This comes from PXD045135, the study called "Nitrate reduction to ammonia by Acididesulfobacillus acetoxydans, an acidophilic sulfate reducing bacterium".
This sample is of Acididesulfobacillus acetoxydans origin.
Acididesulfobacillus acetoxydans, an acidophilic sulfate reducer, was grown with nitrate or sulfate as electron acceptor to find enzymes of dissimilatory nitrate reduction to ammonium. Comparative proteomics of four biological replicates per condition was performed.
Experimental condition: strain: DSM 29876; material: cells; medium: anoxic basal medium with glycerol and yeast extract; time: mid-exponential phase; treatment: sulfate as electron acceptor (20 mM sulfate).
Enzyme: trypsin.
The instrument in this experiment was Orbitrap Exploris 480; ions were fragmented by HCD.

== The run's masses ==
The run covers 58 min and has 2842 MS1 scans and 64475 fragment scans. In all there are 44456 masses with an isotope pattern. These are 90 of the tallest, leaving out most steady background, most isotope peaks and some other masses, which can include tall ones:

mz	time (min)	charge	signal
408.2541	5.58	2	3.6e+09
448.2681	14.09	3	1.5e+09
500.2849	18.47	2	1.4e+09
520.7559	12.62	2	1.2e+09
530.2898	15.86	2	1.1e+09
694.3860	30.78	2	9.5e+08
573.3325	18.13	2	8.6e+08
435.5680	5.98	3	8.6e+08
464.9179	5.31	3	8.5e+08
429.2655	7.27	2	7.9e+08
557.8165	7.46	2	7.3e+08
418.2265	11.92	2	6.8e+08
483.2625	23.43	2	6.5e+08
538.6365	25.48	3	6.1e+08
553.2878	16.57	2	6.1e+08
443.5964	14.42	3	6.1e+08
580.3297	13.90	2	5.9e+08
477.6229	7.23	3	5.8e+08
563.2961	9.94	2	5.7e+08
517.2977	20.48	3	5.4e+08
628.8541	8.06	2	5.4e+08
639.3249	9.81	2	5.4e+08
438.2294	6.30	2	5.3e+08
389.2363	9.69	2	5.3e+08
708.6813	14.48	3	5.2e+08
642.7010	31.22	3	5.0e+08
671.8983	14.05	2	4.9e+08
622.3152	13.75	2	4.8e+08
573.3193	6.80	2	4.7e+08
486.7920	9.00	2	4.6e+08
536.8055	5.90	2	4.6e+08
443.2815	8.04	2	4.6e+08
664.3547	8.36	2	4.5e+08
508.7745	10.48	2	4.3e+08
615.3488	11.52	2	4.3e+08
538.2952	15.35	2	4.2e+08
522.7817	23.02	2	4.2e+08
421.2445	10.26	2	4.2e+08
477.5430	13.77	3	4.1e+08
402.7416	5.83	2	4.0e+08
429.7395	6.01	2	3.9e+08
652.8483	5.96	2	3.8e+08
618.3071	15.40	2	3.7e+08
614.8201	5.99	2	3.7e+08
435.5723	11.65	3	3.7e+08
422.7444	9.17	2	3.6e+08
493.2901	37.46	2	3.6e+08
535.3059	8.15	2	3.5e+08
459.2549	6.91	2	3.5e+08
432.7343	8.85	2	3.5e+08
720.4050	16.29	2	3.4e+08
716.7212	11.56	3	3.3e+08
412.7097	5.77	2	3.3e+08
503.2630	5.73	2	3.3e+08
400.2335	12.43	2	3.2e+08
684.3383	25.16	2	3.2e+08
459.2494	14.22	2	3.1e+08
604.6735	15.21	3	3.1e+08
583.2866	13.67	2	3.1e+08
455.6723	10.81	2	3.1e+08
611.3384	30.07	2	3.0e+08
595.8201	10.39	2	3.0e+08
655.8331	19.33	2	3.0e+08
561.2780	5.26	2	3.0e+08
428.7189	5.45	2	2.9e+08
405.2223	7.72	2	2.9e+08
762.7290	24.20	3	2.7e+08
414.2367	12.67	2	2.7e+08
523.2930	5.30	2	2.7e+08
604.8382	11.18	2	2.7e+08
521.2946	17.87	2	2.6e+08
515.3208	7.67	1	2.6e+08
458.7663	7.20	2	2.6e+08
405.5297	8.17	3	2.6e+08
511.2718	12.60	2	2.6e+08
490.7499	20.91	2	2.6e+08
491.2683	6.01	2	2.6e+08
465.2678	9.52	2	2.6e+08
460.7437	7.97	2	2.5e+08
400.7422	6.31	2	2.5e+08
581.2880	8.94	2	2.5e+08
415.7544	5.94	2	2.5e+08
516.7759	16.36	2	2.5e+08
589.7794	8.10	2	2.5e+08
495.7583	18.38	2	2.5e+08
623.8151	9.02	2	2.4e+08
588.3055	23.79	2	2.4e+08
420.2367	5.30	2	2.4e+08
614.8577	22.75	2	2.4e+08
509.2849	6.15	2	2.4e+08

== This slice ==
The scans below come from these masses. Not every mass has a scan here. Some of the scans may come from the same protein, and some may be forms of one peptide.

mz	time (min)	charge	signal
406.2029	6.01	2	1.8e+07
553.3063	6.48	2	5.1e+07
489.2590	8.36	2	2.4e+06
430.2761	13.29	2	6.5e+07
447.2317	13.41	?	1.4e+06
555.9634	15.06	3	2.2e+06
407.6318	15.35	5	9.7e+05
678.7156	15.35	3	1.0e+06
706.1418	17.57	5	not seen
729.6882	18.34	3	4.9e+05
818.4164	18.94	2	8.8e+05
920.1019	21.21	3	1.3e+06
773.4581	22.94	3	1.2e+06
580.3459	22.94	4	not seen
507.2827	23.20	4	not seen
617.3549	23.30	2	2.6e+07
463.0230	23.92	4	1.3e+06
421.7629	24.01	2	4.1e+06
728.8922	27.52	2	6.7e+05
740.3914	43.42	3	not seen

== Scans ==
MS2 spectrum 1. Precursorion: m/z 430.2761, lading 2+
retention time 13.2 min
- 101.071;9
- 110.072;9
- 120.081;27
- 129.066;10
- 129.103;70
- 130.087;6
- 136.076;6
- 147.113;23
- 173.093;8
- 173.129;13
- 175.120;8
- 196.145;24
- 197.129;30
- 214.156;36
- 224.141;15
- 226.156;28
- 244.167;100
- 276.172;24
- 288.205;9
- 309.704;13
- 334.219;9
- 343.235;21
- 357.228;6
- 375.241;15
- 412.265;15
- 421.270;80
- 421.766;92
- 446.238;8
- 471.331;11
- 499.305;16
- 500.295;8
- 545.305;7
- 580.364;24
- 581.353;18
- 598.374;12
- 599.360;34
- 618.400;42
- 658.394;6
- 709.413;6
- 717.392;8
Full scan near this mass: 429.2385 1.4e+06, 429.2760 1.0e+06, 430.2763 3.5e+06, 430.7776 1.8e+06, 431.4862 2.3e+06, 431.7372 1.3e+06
Annotated peaks: [(244.167, "y2"), (421.766, "precursor-17^2+"), (421.270, "precursor-18^2+"), (129.103, "y1-18"), (618.400, "y5"), (214.156, "a2"), (599.360, "b5-17"), (197.129, "int(VP)"), (226.156, "y2-18"), (120.081, "immonium F"), (276.172, "int(FK)"), (147.113, "y1"), (343.235, "y3"), (499.305, "b4-18"), (375.241, "int(FKV)"), (224.141, "b2-18"), (309.704, "y5^2+"), (598.374, "b5-18"), (471.331, "y4"), (101.071, "a1"), (130.087, "y1-17")]
ID: QIFKVPK, 0.99
Source protein: Translation initiation factor IF-2 (infB, A0A8S0W4N6)

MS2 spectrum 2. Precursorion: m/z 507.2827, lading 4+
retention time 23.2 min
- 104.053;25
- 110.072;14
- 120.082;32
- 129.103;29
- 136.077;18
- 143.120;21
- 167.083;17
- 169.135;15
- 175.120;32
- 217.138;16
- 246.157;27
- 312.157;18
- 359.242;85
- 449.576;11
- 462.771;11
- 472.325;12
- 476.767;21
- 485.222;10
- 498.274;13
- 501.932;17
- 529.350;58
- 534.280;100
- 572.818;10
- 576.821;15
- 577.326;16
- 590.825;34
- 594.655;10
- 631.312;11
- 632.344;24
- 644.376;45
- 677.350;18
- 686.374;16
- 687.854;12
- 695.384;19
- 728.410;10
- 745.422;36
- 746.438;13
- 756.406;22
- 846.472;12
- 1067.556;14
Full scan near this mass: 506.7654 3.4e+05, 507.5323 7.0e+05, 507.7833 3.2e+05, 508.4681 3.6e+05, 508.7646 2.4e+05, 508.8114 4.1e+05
Annotated peaks: [(534.280, "b10^2+"), (359.242, "y3"), (529.350, "y5"), (644.376, "y6"), (745.422, "y7"), (590.825, "b11^2+"), (175.120, "y1"), (246.157, "y2"), (632.344, "b12-18^2+"), (756.406, "b7"), (476.767, "b9^2+"), (143.120, "a2"), (312.157, "int(PVD)"), (1067.556, "b10"), (846.472, "y8"), (472.325, "y4"), (728.410, "a7")]
ID: GLDRKGEPVDITTDGLLAR, 0.99
Source protein: Peptide deformylase (def, A0A8S0WHK3)

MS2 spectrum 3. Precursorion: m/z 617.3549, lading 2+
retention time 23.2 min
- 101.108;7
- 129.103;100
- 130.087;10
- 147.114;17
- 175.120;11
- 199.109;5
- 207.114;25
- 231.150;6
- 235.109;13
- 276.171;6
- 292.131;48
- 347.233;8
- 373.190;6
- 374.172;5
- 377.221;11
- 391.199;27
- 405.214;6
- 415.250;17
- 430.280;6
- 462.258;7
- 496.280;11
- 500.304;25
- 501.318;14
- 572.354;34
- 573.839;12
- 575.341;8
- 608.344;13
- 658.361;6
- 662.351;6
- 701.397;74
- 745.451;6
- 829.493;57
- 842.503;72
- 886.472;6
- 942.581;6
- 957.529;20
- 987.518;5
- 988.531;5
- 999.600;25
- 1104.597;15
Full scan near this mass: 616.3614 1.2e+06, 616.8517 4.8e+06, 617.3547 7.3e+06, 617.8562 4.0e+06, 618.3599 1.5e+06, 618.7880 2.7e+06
Annotated peaks: [(701.397, "y7"), (829.493, "y8"), (292.131, "b3"), (572.354, "y6"), (500.304, "y10^2+"), (999.600, "y10"), (207.114, "a2"), (415.250, "y8^2+"), (501.318, "y5"), (608.344, "precursor-18^2+"), (235.109, "b2"), (573.839, "y11^2+"), (175.120, "y1"), (377.221, "a4"), (101.108, "immonium K"), (662.351, "b6"), (430.280, "y4"), (942.581, "y9"), (405.214, "b4")]
ID: SFGLKEAAALAR, 0.99
Source protein: Histidinol-phosphate aminotransferase (hisC, A0A8S0W986)

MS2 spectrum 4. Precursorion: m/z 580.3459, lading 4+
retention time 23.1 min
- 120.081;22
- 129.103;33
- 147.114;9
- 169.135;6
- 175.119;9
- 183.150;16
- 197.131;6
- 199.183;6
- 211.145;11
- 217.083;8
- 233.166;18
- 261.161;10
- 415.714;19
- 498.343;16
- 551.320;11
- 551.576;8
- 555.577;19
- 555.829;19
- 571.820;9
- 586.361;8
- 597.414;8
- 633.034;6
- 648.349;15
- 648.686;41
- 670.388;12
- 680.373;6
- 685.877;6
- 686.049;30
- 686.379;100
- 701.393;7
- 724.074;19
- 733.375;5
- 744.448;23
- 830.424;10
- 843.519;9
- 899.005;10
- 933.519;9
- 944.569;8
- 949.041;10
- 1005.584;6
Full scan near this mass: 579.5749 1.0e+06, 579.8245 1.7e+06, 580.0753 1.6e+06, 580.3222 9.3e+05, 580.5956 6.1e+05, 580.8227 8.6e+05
Annotated peaks: [(129.103, "y1-18"), (555.829, "y20^4+ isotope"), (555.577, "y20^4+"), (670.388, "y18^3+"), (899.005, "y16^2+"), (571.820, "y10^2+"), (147.114, "y1"), (586.361, "y5"), (685.877, "y12^2+"), (169.135, "a2"), (197.131, "b2")]
ID: VPIIVAINKIDKENANPDKVK, 0.90
Source protein: Translation initiation factor IF-2 (infB, A0A8S0W4N6)

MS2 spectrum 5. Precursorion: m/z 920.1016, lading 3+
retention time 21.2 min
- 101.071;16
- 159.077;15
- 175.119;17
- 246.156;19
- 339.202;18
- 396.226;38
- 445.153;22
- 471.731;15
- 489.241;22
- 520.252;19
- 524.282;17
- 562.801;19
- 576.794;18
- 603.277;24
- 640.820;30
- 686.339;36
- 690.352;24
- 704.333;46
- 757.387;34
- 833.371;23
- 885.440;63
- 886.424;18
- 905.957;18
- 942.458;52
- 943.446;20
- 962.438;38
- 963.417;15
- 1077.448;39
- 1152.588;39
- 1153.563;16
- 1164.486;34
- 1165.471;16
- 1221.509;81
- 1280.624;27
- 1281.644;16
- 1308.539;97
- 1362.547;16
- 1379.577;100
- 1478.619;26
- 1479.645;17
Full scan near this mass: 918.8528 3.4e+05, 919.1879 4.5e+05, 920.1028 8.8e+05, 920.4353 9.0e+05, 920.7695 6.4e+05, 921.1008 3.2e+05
Annotated peaks: [(1379.577, "y14"), (1308.539, "y13"), (1221.509, "y12"), (885.440, "b8"), (942.458, "b9"), (704.333, "y7"), (1152.588, "b11"), (1077.448, "y10"), (396.226, "int(QGPL)"), (686.339, "b6"), (757.387, "b7"), (1164.486, "y11"), (640.820, "b12^2+"), (1280.624, "b12"), (1478.619, "y15"), (603.277, "y6"), (690.352, "b13^2+"), (833.371, "y8"), (489.241, "y5"), (445.153, "b4"), (246.156, "y2"), (520.252, "b10^2+"), (576.794, "b11^2+"), (339.202, "int(PLQ)"), (175.119, "y1"), (1362.547, "y14-17"), (101.071, "immonium Q"), (471.731, "b9^2+"), (159.077, "a2")]
ID: DAEEKIAQGPLQVASGSDEETNGGEAR, 0.99
Source protein: Translation initiation factor IF-2 (infB, A0A8S0W4N6)

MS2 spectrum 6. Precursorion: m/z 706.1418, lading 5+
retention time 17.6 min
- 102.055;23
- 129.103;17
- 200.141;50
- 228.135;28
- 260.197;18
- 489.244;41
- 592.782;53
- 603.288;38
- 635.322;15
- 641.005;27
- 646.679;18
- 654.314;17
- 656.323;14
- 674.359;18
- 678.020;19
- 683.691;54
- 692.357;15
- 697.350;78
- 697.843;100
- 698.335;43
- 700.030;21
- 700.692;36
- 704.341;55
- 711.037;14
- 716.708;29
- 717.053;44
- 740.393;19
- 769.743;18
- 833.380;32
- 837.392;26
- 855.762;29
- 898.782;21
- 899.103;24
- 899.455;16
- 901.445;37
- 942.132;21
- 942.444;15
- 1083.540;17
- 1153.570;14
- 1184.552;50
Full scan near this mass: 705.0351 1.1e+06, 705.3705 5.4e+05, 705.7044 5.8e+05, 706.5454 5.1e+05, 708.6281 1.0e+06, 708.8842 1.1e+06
Against scan 5, the neutral mass is about 768.39 Da heavier. Recurring here: scan 5's y5, y6, y7 and y8.
Annotated peaks: [(704.341, "y7"), (683.691, "b19^3+"), (489.244, "y5"), (603.288, "y6"), (833.380, "y8"), (716.708, "b20^3+"), (855.762, "b25^3+"), (641.005, "b18^3+"), (102.055, "immonium E"), (898.782, "b26^3+"), (740.393, "b21^3+")]
ID: QSSRPGRDAEEKIAQGPLQVASGSDEETNGGEAR, 0.90
Source protein: Translation initiation factor IF-2 (infB, A0A8S0W4N6)

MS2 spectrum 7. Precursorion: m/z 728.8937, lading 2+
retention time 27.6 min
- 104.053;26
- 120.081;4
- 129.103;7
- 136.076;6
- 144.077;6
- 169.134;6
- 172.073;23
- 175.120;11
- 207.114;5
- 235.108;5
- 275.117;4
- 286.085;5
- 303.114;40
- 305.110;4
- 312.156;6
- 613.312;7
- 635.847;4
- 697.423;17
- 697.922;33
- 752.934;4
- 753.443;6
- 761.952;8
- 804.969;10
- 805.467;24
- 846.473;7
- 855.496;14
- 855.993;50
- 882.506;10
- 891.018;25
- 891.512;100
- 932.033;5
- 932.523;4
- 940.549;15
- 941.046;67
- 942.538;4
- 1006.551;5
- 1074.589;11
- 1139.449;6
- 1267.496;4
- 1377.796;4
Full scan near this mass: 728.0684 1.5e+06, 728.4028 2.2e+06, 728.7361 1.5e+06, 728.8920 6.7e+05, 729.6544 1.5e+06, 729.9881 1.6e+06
Annotated peaks: [(1074.589, "y10"), (175.120, "y1"), (846.473, "y8"), (635.847, "y12^2+"), (942.538, "y9-17")]
ID: GEPVDITTDGLLAR, 0.90
Source protein: Peptide deformylase (def, A0A8S0WHK3)

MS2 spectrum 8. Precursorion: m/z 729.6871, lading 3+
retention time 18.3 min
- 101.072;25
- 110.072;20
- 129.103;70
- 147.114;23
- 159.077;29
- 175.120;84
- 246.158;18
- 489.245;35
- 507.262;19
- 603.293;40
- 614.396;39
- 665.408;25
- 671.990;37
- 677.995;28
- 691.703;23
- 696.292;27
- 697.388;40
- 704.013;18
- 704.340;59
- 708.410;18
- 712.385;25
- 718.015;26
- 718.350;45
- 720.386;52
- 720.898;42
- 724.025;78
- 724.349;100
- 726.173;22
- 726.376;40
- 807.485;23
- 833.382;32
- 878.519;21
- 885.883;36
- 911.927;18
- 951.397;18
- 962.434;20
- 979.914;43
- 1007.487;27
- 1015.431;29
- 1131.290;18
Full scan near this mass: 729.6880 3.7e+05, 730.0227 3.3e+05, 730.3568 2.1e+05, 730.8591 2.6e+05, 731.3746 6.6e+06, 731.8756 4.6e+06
Annotated peaks: [(175.120, "y1"), (704.340, "y7"), (603.293, "y6"), (489.245, "y5"), (833.382, "y8"), (101.072, "immonium Q"), (807.485, "b8"), (878.519, "b9"), (962.434, "y9"), (246.158, "y2"), (708.410, "b7")]
ID: IAQGPLQVASGSDEETNGGEAR at M+1, 0.90
Source protein: Translation initiation factor IF-2 (infB, A0A8S0W4N6)

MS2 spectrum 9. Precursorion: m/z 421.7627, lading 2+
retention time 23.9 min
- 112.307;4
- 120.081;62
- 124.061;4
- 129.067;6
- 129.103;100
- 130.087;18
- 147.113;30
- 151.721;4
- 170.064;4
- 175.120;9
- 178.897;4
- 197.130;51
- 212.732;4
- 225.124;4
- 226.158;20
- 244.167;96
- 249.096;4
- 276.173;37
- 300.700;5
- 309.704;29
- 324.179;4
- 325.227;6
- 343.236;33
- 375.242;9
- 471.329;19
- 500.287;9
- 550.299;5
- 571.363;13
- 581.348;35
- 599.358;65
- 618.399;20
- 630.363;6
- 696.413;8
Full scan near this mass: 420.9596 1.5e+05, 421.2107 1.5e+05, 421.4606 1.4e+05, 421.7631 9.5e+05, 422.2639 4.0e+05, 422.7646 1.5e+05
Relative to scan 1, this peptide measures about 17.03 Da lighter. The peaks in common include that scan's y1, y2, y3, y4, y5 and y5^2+.
Annotated peaks: [(129.103, "y1-18"), (244.167, "y2"), (599.358, "b5"), (120.081, "immonium F"), (197.130, "a2"), (276.173, "int(FK)"), (581.348, "b5-18"), (343.236, "y3"), (147.113, "y1"), (309.704, "y5^2+"), (226.158, "y2-18"), (618.399, "y5"), (471.329, "y4"), (130.087, "y1-17"), (571.363, "a5"), (375.242, "int(FKV)"), (500.287, "b4"), (696.413, "b6"), (325.227, "y3-18"), (225.124, "b2")]
ID: [Gln->pyro-Glu]-QIFKVPK, 0.99
Source protein: Translation initiation factor IF-2 (infB, A0A8S0W4N6)

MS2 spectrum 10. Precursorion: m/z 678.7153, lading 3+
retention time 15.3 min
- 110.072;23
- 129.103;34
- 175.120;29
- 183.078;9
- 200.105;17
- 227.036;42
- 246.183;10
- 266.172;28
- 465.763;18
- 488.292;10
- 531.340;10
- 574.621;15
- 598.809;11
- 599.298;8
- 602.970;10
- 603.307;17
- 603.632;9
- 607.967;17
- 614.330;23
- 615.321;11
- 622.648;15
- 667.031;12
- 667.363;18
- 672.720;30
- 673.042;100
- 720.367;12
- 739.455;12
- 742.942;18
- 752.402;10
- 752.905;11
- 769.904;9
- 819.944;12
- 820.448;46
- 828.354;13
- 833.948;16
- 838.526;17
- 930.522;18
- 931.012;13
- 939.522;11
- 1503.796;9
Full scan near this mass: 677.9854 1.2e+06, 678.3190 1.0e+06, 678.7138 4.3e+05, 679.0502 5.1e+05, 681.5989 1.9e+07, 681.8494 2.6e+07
Annotated peaks: [(673.042, "precursor-17^3+"), (672.720, "precursor-18^3+"), (175.120, "y1"), (266.172, "y4^2+"), (110.072, "immonium H"), (930.522, "y8"), (465.763, "y8^2+"), (838.526, "b8"), (739.455, "b7"), (598.809, "y10^2+"), (752.905, "b14^2+ isotope"), (531.340, "y4"), (488.292, "b9^2+"), (752.402, "b14^2+"), (1503.796, "b14")]
ID: VIRDGVVVHEGNIDSLRR, 0.90
Source protein: Translation initiation factor IF-2 (infB, A0A8S0W4N6)

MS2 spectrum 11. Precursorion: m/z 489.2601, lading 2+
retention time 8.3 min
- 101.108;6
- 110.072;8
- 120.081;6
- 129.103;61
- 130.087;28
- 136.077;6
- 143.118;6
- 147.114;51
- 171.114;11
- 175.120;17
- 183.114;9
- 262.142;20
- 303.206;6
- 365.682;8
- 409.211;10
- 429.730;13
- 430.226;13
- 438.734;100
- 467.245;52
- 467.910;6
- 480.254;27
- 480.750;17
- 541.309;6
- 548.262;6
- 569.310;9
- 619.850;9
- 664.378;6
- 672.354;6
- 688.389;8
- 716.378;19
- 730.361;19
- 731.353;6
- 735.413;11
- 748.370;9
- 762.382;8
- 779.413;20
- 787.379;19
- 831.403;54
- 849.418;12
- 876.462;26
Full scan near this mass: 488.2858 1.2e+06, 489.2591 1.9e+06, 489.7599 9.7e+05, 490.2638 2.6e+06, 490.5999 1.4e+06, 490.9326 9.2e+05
Annotated peaks: [(438.734, "y7^2+"), (129.103, "y1-18"), (831.403, "b7"), (147.114, "y1"), (130.087, "y1-17"), (480.254, "precursor-18^2+"), (876.462, "y7"), (262.142, "y2"), (779.413, "y6"), (716.378, "b6"), (730.361, "int(PDRVFD)"), (480.750, "precursor-17^2+"), (430.226, "y7-17^2+"), (429.730, "y7-18^2+"), (171.114, "a2"), (409.211, "y3"), (569.310, "b5"), (762.382, "y6-17"), (120.081, "immonium F"), (541.309, "a5"), (101.108, "immonium K"), (664.378, "y5")]
ID: TPDRVFDK, 0.99
Source protein: Translation initiation factor IF-2 (infB, A0A8S0W4N6)

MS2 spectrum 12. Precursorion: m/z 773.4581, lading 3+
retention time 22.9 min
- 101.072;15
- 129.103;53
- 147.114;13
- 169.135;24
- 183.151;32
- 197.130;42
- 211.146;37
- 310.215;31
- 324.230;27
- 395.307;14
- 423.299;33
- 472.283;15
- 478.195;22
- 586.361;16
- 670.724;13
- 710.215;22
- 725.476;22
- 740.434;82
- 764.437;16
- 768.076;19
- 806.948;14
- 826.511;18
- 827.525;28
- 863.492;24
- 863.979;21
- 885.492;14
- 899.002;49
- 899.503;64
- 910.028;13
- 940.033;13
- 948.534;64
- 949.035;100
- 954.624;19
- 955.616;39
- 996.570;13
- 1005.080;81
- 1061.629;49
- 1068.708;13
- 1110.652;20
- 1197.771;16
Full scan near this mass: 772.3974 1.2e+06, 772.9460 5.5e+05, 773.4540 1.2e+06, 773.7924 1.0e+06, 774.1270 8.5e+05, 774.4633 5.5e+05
Same neutral mass as scan 4, in a different charge state and at about the same time. The peaks in common include that scan's b2, y1, y5 and y16^2+.
Annotated peaks: [(949.035, "y17^2+ isotope"), (740.434, "y20^3+"), (1005.080, "y18^2+"), (948.534, "y17^2+"), (899.503, "y16^2+ isotope"), (129.103, "y1-18"), (899.002, "y16^2+"), (1061.629, "y19^2+"), (197.130, "b2"), (211.146, "int(PI)"), (423.299, "b4"), (183.151, "int(PI-28)"), (310.215, "b3"), (324.230, "int(PII)"), (863.492, "y15^2+"), (169.135, "a2"), (586.361, "y5"), (472.283, "y4-17"), (885.492, "y8"), (395.307, "a4"), (806.948, "y14^2+"), (940.033, "y17-17^2+"), (147.114, "y1"), (996.570, "y18-17^2+")]
ID: VPIIVAINKIDKENANPDKVK, 0.90
Source protein: Translation initiation factor IF-2 (infB, A0A8S0W4N6)

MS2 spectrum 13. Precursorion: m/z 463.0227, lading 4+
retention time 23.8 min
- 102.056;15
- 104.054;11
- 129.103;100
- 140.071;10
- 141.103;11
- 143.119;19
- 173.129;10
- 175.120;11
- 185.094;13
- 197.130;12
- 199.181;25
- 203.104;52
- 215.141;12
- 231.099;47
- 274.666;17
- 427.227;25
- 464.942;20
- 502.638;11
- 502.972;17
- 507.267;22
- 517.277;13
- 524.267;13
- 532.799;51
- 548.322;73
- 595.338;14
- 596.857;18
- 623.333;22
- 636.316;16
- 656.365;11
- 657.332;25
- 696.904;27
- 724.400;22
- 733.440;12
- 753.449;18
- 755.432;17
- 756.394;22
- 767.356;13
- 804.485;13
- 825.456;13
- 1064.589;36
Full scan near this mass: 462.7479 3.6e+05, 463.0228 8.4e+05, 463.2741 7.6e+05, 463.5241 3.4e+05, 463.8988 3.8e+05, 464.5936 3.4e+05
Annotated peaks: [(548.322, "y4"), (203.104, "a2"), (532.799, "y9^2+"), (231.099, "b2"), (1064.589, "y9"), (696.904, "y12^2+"), (464.942, "y12^3+"), (753.449, "y13^2+"), (596.857, "y10^2+"), (274.666, "y4^2+"), (502.972, "y13^3+ isotope"), (102.056, "immonium E"), (804.485, "y7"), (517.277, "int(PYAGK)"), (733.440, "y6"), (502.638, "y13^3+"), (175.120, "y1")]
ID: TEILSLKPYAGKPYLR, 0.99
Source protein: Histidinol-phosphate aminotransferase (hisC, A0A8S0W986)
Likely co-fragmented peptide: RFYGVMEGQFR, charge 3, m/z 463.90; its peaks: b4 524.267, b5 623.333, y5 636.316, y6 767.356

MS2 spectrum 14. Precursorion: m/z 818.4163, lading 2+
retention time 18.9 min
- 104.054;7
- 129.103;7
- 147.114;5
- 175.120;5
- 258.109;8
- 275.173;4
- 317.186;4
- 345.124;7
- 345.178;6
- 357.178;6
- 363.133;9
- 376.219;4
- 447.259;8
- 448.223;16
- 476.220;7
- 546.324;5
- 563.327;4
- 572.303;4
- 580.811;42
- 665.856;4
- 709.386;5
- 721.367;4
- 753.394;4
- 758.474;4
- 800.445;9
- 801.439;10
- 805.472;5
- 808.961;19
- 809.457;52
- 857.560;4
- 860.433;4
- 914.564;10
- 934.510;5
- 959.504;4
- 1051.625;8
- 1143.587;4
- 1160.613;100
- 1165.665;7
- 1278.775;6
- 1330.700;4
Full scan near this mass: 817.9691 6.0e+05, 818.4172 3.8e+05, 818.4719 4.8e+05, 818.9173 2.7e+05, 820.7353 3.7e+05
Annotated peaks: [(1160.613, "y9"), (580.811, "y9^2+"), (448.223, "a5"), (363.133, "b4"), (104.054, "immonium M"), (476.220, "b5"), (345.124, "b4-18"), (345.178, "int(SSGL)"), (709.386, "y12^2+"), (175.120, "y1"), (805.472, "y6"), (934.510, "y7"), (572.303, "y9-17^2+"), (1330.700, "y11"), (665.856, "y11^2+"), (1143.587, "y9-17"), (563.327, "y4")]
ID: MSSGLPEENKQFLR, 0.99
Source protein: Histidinol-phosphate aminotransferase (hisC, A0A8S0W986)
Likely co-fragmented peptide: QEVLNHGVVIVATGAK, charge 2, m/z 817.97; its peaks: y1 147.114, b2 258.109, y3 275.173, b3 357.178, y4 376.219, y5 447.259, y6 546.324, b6 721.367, y11 1051.625

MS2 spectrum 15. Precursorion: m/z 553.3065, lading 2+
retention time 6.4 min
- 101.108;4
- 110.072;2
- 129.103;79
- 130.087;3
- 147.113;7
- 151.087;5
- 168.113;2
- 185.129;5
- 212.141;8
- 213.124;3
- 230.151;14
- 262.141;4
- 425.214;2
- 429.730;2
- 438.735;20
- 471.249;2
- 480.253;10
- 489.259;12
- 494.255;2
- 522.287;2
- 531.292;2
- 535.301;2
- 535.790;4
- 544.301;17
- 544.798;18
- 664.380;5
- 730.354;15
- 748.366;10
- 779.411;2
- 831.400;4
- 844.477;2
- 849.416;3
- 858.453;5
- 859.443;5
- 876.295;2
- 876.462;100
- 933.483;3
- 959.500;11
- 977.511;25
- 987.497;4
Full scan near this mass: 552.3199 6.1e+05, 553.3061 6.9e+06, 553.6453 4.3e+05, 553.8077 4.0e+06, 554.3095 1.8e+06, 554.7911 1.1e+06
Relative to scan 11, this peptide measures about 128.09 Da heavier. Shared peaks include scan 11's y1, y2, y5, y6, y7 and y7^2+. Moved by the same mass: that scan's b6 to 844.477 (b7 here), b7 to 959.500 (b8 here).
Annotated peaks: [(876.462, "y7"), (129.103, "y1-18"), (977.511, "y8"), (438.735, "y7^2+"), (544.798, "precursor-17^2+"), (544.301, "precursor-18^2+"), (730.354, "int(PDRVFD)"), (230.151, "b2"), (489.259, "y8^2+"), (959.500, "b8"), (480.253, "b8^2+"), (212.141, "b2-18"), (147.113, "y1"), (858.453, "y7-18"), (664.380, "y5"), (859.443, "y7-17"), (101.108, "a1"), (262.141, "y2"), (130.087, "y1-17"), (213.124, "b2-17"), (844.477, "b7"), (429.730, "y7-18^2+"), (471.249, "b8-18^2+"), (779.411, "y6")]
ID: KTPDRVFDK, 0.99
Source protein: Translation initiation factor IF-2 (infB, A0A8S0W4N6)

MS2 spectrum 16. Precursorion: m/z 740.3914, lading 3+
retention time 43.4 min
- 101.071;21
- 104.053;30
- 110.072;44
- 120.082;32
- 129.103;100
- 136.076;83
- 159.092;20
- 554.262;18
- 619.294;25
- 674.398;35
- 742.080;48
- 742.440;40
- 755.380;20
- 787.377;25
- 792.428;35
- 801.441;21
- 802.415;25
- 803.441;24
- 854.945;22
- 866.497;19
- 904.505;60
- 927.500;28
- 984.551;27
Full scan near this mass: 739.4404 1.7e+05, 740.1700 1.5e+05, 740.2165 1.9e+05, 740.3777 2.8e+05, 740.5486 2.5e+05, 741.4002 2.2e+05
Annotated peaks: none made
ID: no peptide assigned

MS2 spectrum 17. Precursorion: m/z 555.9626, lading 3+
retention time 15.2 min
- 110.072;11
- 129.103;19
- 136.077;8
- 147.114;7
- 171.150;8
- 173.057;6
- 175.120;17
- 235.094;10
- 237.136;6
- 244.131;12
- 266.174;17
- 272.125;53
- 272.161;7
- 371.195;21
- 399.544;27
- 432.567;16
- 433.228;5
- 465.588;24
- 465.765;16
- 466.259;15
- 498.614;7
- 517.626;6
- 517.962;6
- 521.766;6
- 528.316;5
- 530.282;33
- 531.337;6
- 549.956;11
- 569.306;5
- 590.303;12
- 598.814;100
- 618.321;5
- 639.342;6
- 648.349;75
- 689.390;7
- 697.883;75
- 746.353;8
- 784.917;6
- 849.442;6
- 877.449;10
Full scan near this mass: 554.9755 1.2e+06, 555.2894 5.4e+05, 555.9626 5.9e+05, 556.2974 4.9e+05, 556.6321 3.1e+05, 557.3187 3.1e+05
Compared with scan 10, the neutral mass is about 368.26 Da lighter. The peaks in common include that scan's y1, y4, y4^2+, y8^2+ and y10^2+. Shifted by that mass: that scan's b7 to 371.195 (b4 here).
Annotated peaks: [(598.814, "y10^2+"), (648.349, "y11^2+"), (697.883, "y12^2+"), (272.125, "b3"), (530.282, "y9^2+"), (465.588, "y12^3+"), (371.195, "b4"), (175.120, "y1"), (266.174, "y4^2+"), (465.765, "y8^2+"), (244.131, "a3"), (590.303, "y10-17^2+"), (110.072, "immonium H"), (549.956, "precursor-18^3+"), (498.614, "y13^3+"), (237.136, "int(VH)"), (639.342, "y11-18^2+"), (531.337, "y4"), (173.057, "b2"), (521.766, "y9-17^2+")]
ID: DGVVVHEGNIDSLRR, 0.99
Source protein: Translation initiation factor IF-2 (infB, A0A8S0W4N6)

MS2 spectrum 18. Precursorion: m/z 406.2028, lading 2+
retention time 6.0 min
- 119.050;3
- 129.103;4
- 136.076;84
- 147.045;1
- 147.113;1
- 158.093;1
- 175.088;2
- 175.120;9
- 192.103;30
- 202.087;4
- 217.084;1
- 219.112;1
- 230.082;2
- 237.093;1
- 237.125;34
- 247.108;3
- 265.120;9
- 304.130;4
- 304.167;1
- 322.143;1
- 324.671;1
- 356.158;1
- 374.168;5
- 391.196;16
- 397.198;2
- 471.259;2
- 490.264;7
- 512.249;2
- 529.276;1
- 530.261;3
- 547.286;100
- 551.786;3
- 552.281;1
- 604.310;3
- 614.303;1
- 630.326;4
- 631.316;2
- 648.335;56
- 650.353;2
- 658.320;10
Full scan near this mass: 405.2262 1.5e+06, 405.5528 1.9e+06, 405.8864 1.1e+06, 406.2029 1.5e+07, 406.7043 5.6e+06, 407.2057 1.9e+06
Annotated peaks: [(547.286, "y5"), (136.076, "immonium Y"), (648.335, "y6"), (237.125, "a2"), (391.196, "y3"), (265.120, "b2"), (175.120, "y1"), (490.264, "y4"), (374.168, "y3-17"), (630.326, "y6-18"), (304.130, "b3-18"), (247.108, "b2-18"), (530.261, "y5-17"), (397.198, "precursor-18^2+"), (217.084, "int(SE)"), (304.167, "y2"), (529.276, "y5-18"), (324.671, "y6^2+"), (322.143, "b3"), (158.093, "y1-17")]
ID: YTGVSER, 0.99
Source protein: Histidinol-phosphate aminotransferase (hisC, A0A8S0W986)

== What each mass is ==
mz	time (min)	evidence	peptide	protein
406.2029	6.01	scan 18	YTGVSER	hisC
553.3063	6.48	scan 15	KTPDRVFDK	infB
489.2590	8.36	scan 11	TPDRVFDK	infB
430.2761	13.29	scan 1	QIFKVPK	infB
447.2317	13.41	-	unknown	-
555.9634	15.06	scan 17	DGVVVHEGNIDSLRR	infB
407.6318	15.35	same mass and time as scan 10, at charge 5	VIRDGVVVHEGNIDSLRR	infB
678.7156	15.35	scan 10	VIRDGVVVHEGNIDSLRR	infB
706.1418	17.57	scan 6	QSSRPGRDAEEKIAQGPLQVASGSDEETNGGEAR	infB
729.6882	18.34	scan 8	IAQGPLQVASGSDEETNGGEAR at M+1	infB
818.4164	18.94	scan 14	MSSGLPEENKQFLR	hisC
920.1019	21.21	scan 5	DAEEKIAQGPLQVASGSDEETNGGEAR	infB
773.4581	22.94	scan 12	VPIIVAINKIDKENANPDKVK	infB
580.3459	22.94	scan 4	VPIIVAINKIDKENANPDKVK	infB
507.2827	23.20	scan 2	GLDRKGEPVDITTDGLLAR	def
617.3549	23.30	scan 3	SFGLKEAAALAR	hisC
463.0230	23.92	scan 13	TEILSLKPYAGKPYLR	hisC
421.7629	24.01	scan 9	[Gln->pyro-Glu]-QIFKVPK	infB
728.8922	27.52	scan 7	GEPVDITTDGLLAR	def
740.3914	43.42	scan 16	unknown	-

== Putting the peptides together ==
- Scans 1, 4, 5, 6, 8, 9, 10, 11, 12, 15 and 17: 9 peptides of Translation initiation factor IF-2 (infB, A0A8S0W4N6). These scans cover residues 74-107, 431-439, 650-670, 961-967 and 989-1006 of its 1048 residues.
- Scans 2 and 7: 2 peptides of Peptide deformylase (def, A0A8S0WHK3). These scans cover residues 109-127 of its 152 residues.
- Scans 3, 13, 14 and 18: 4 peptides of Histidinol-phosphate aminotransferase (hisC, A0A8S0W986). These scans cover residues 4-31, 77-83 and 338-351 of its 359 residues.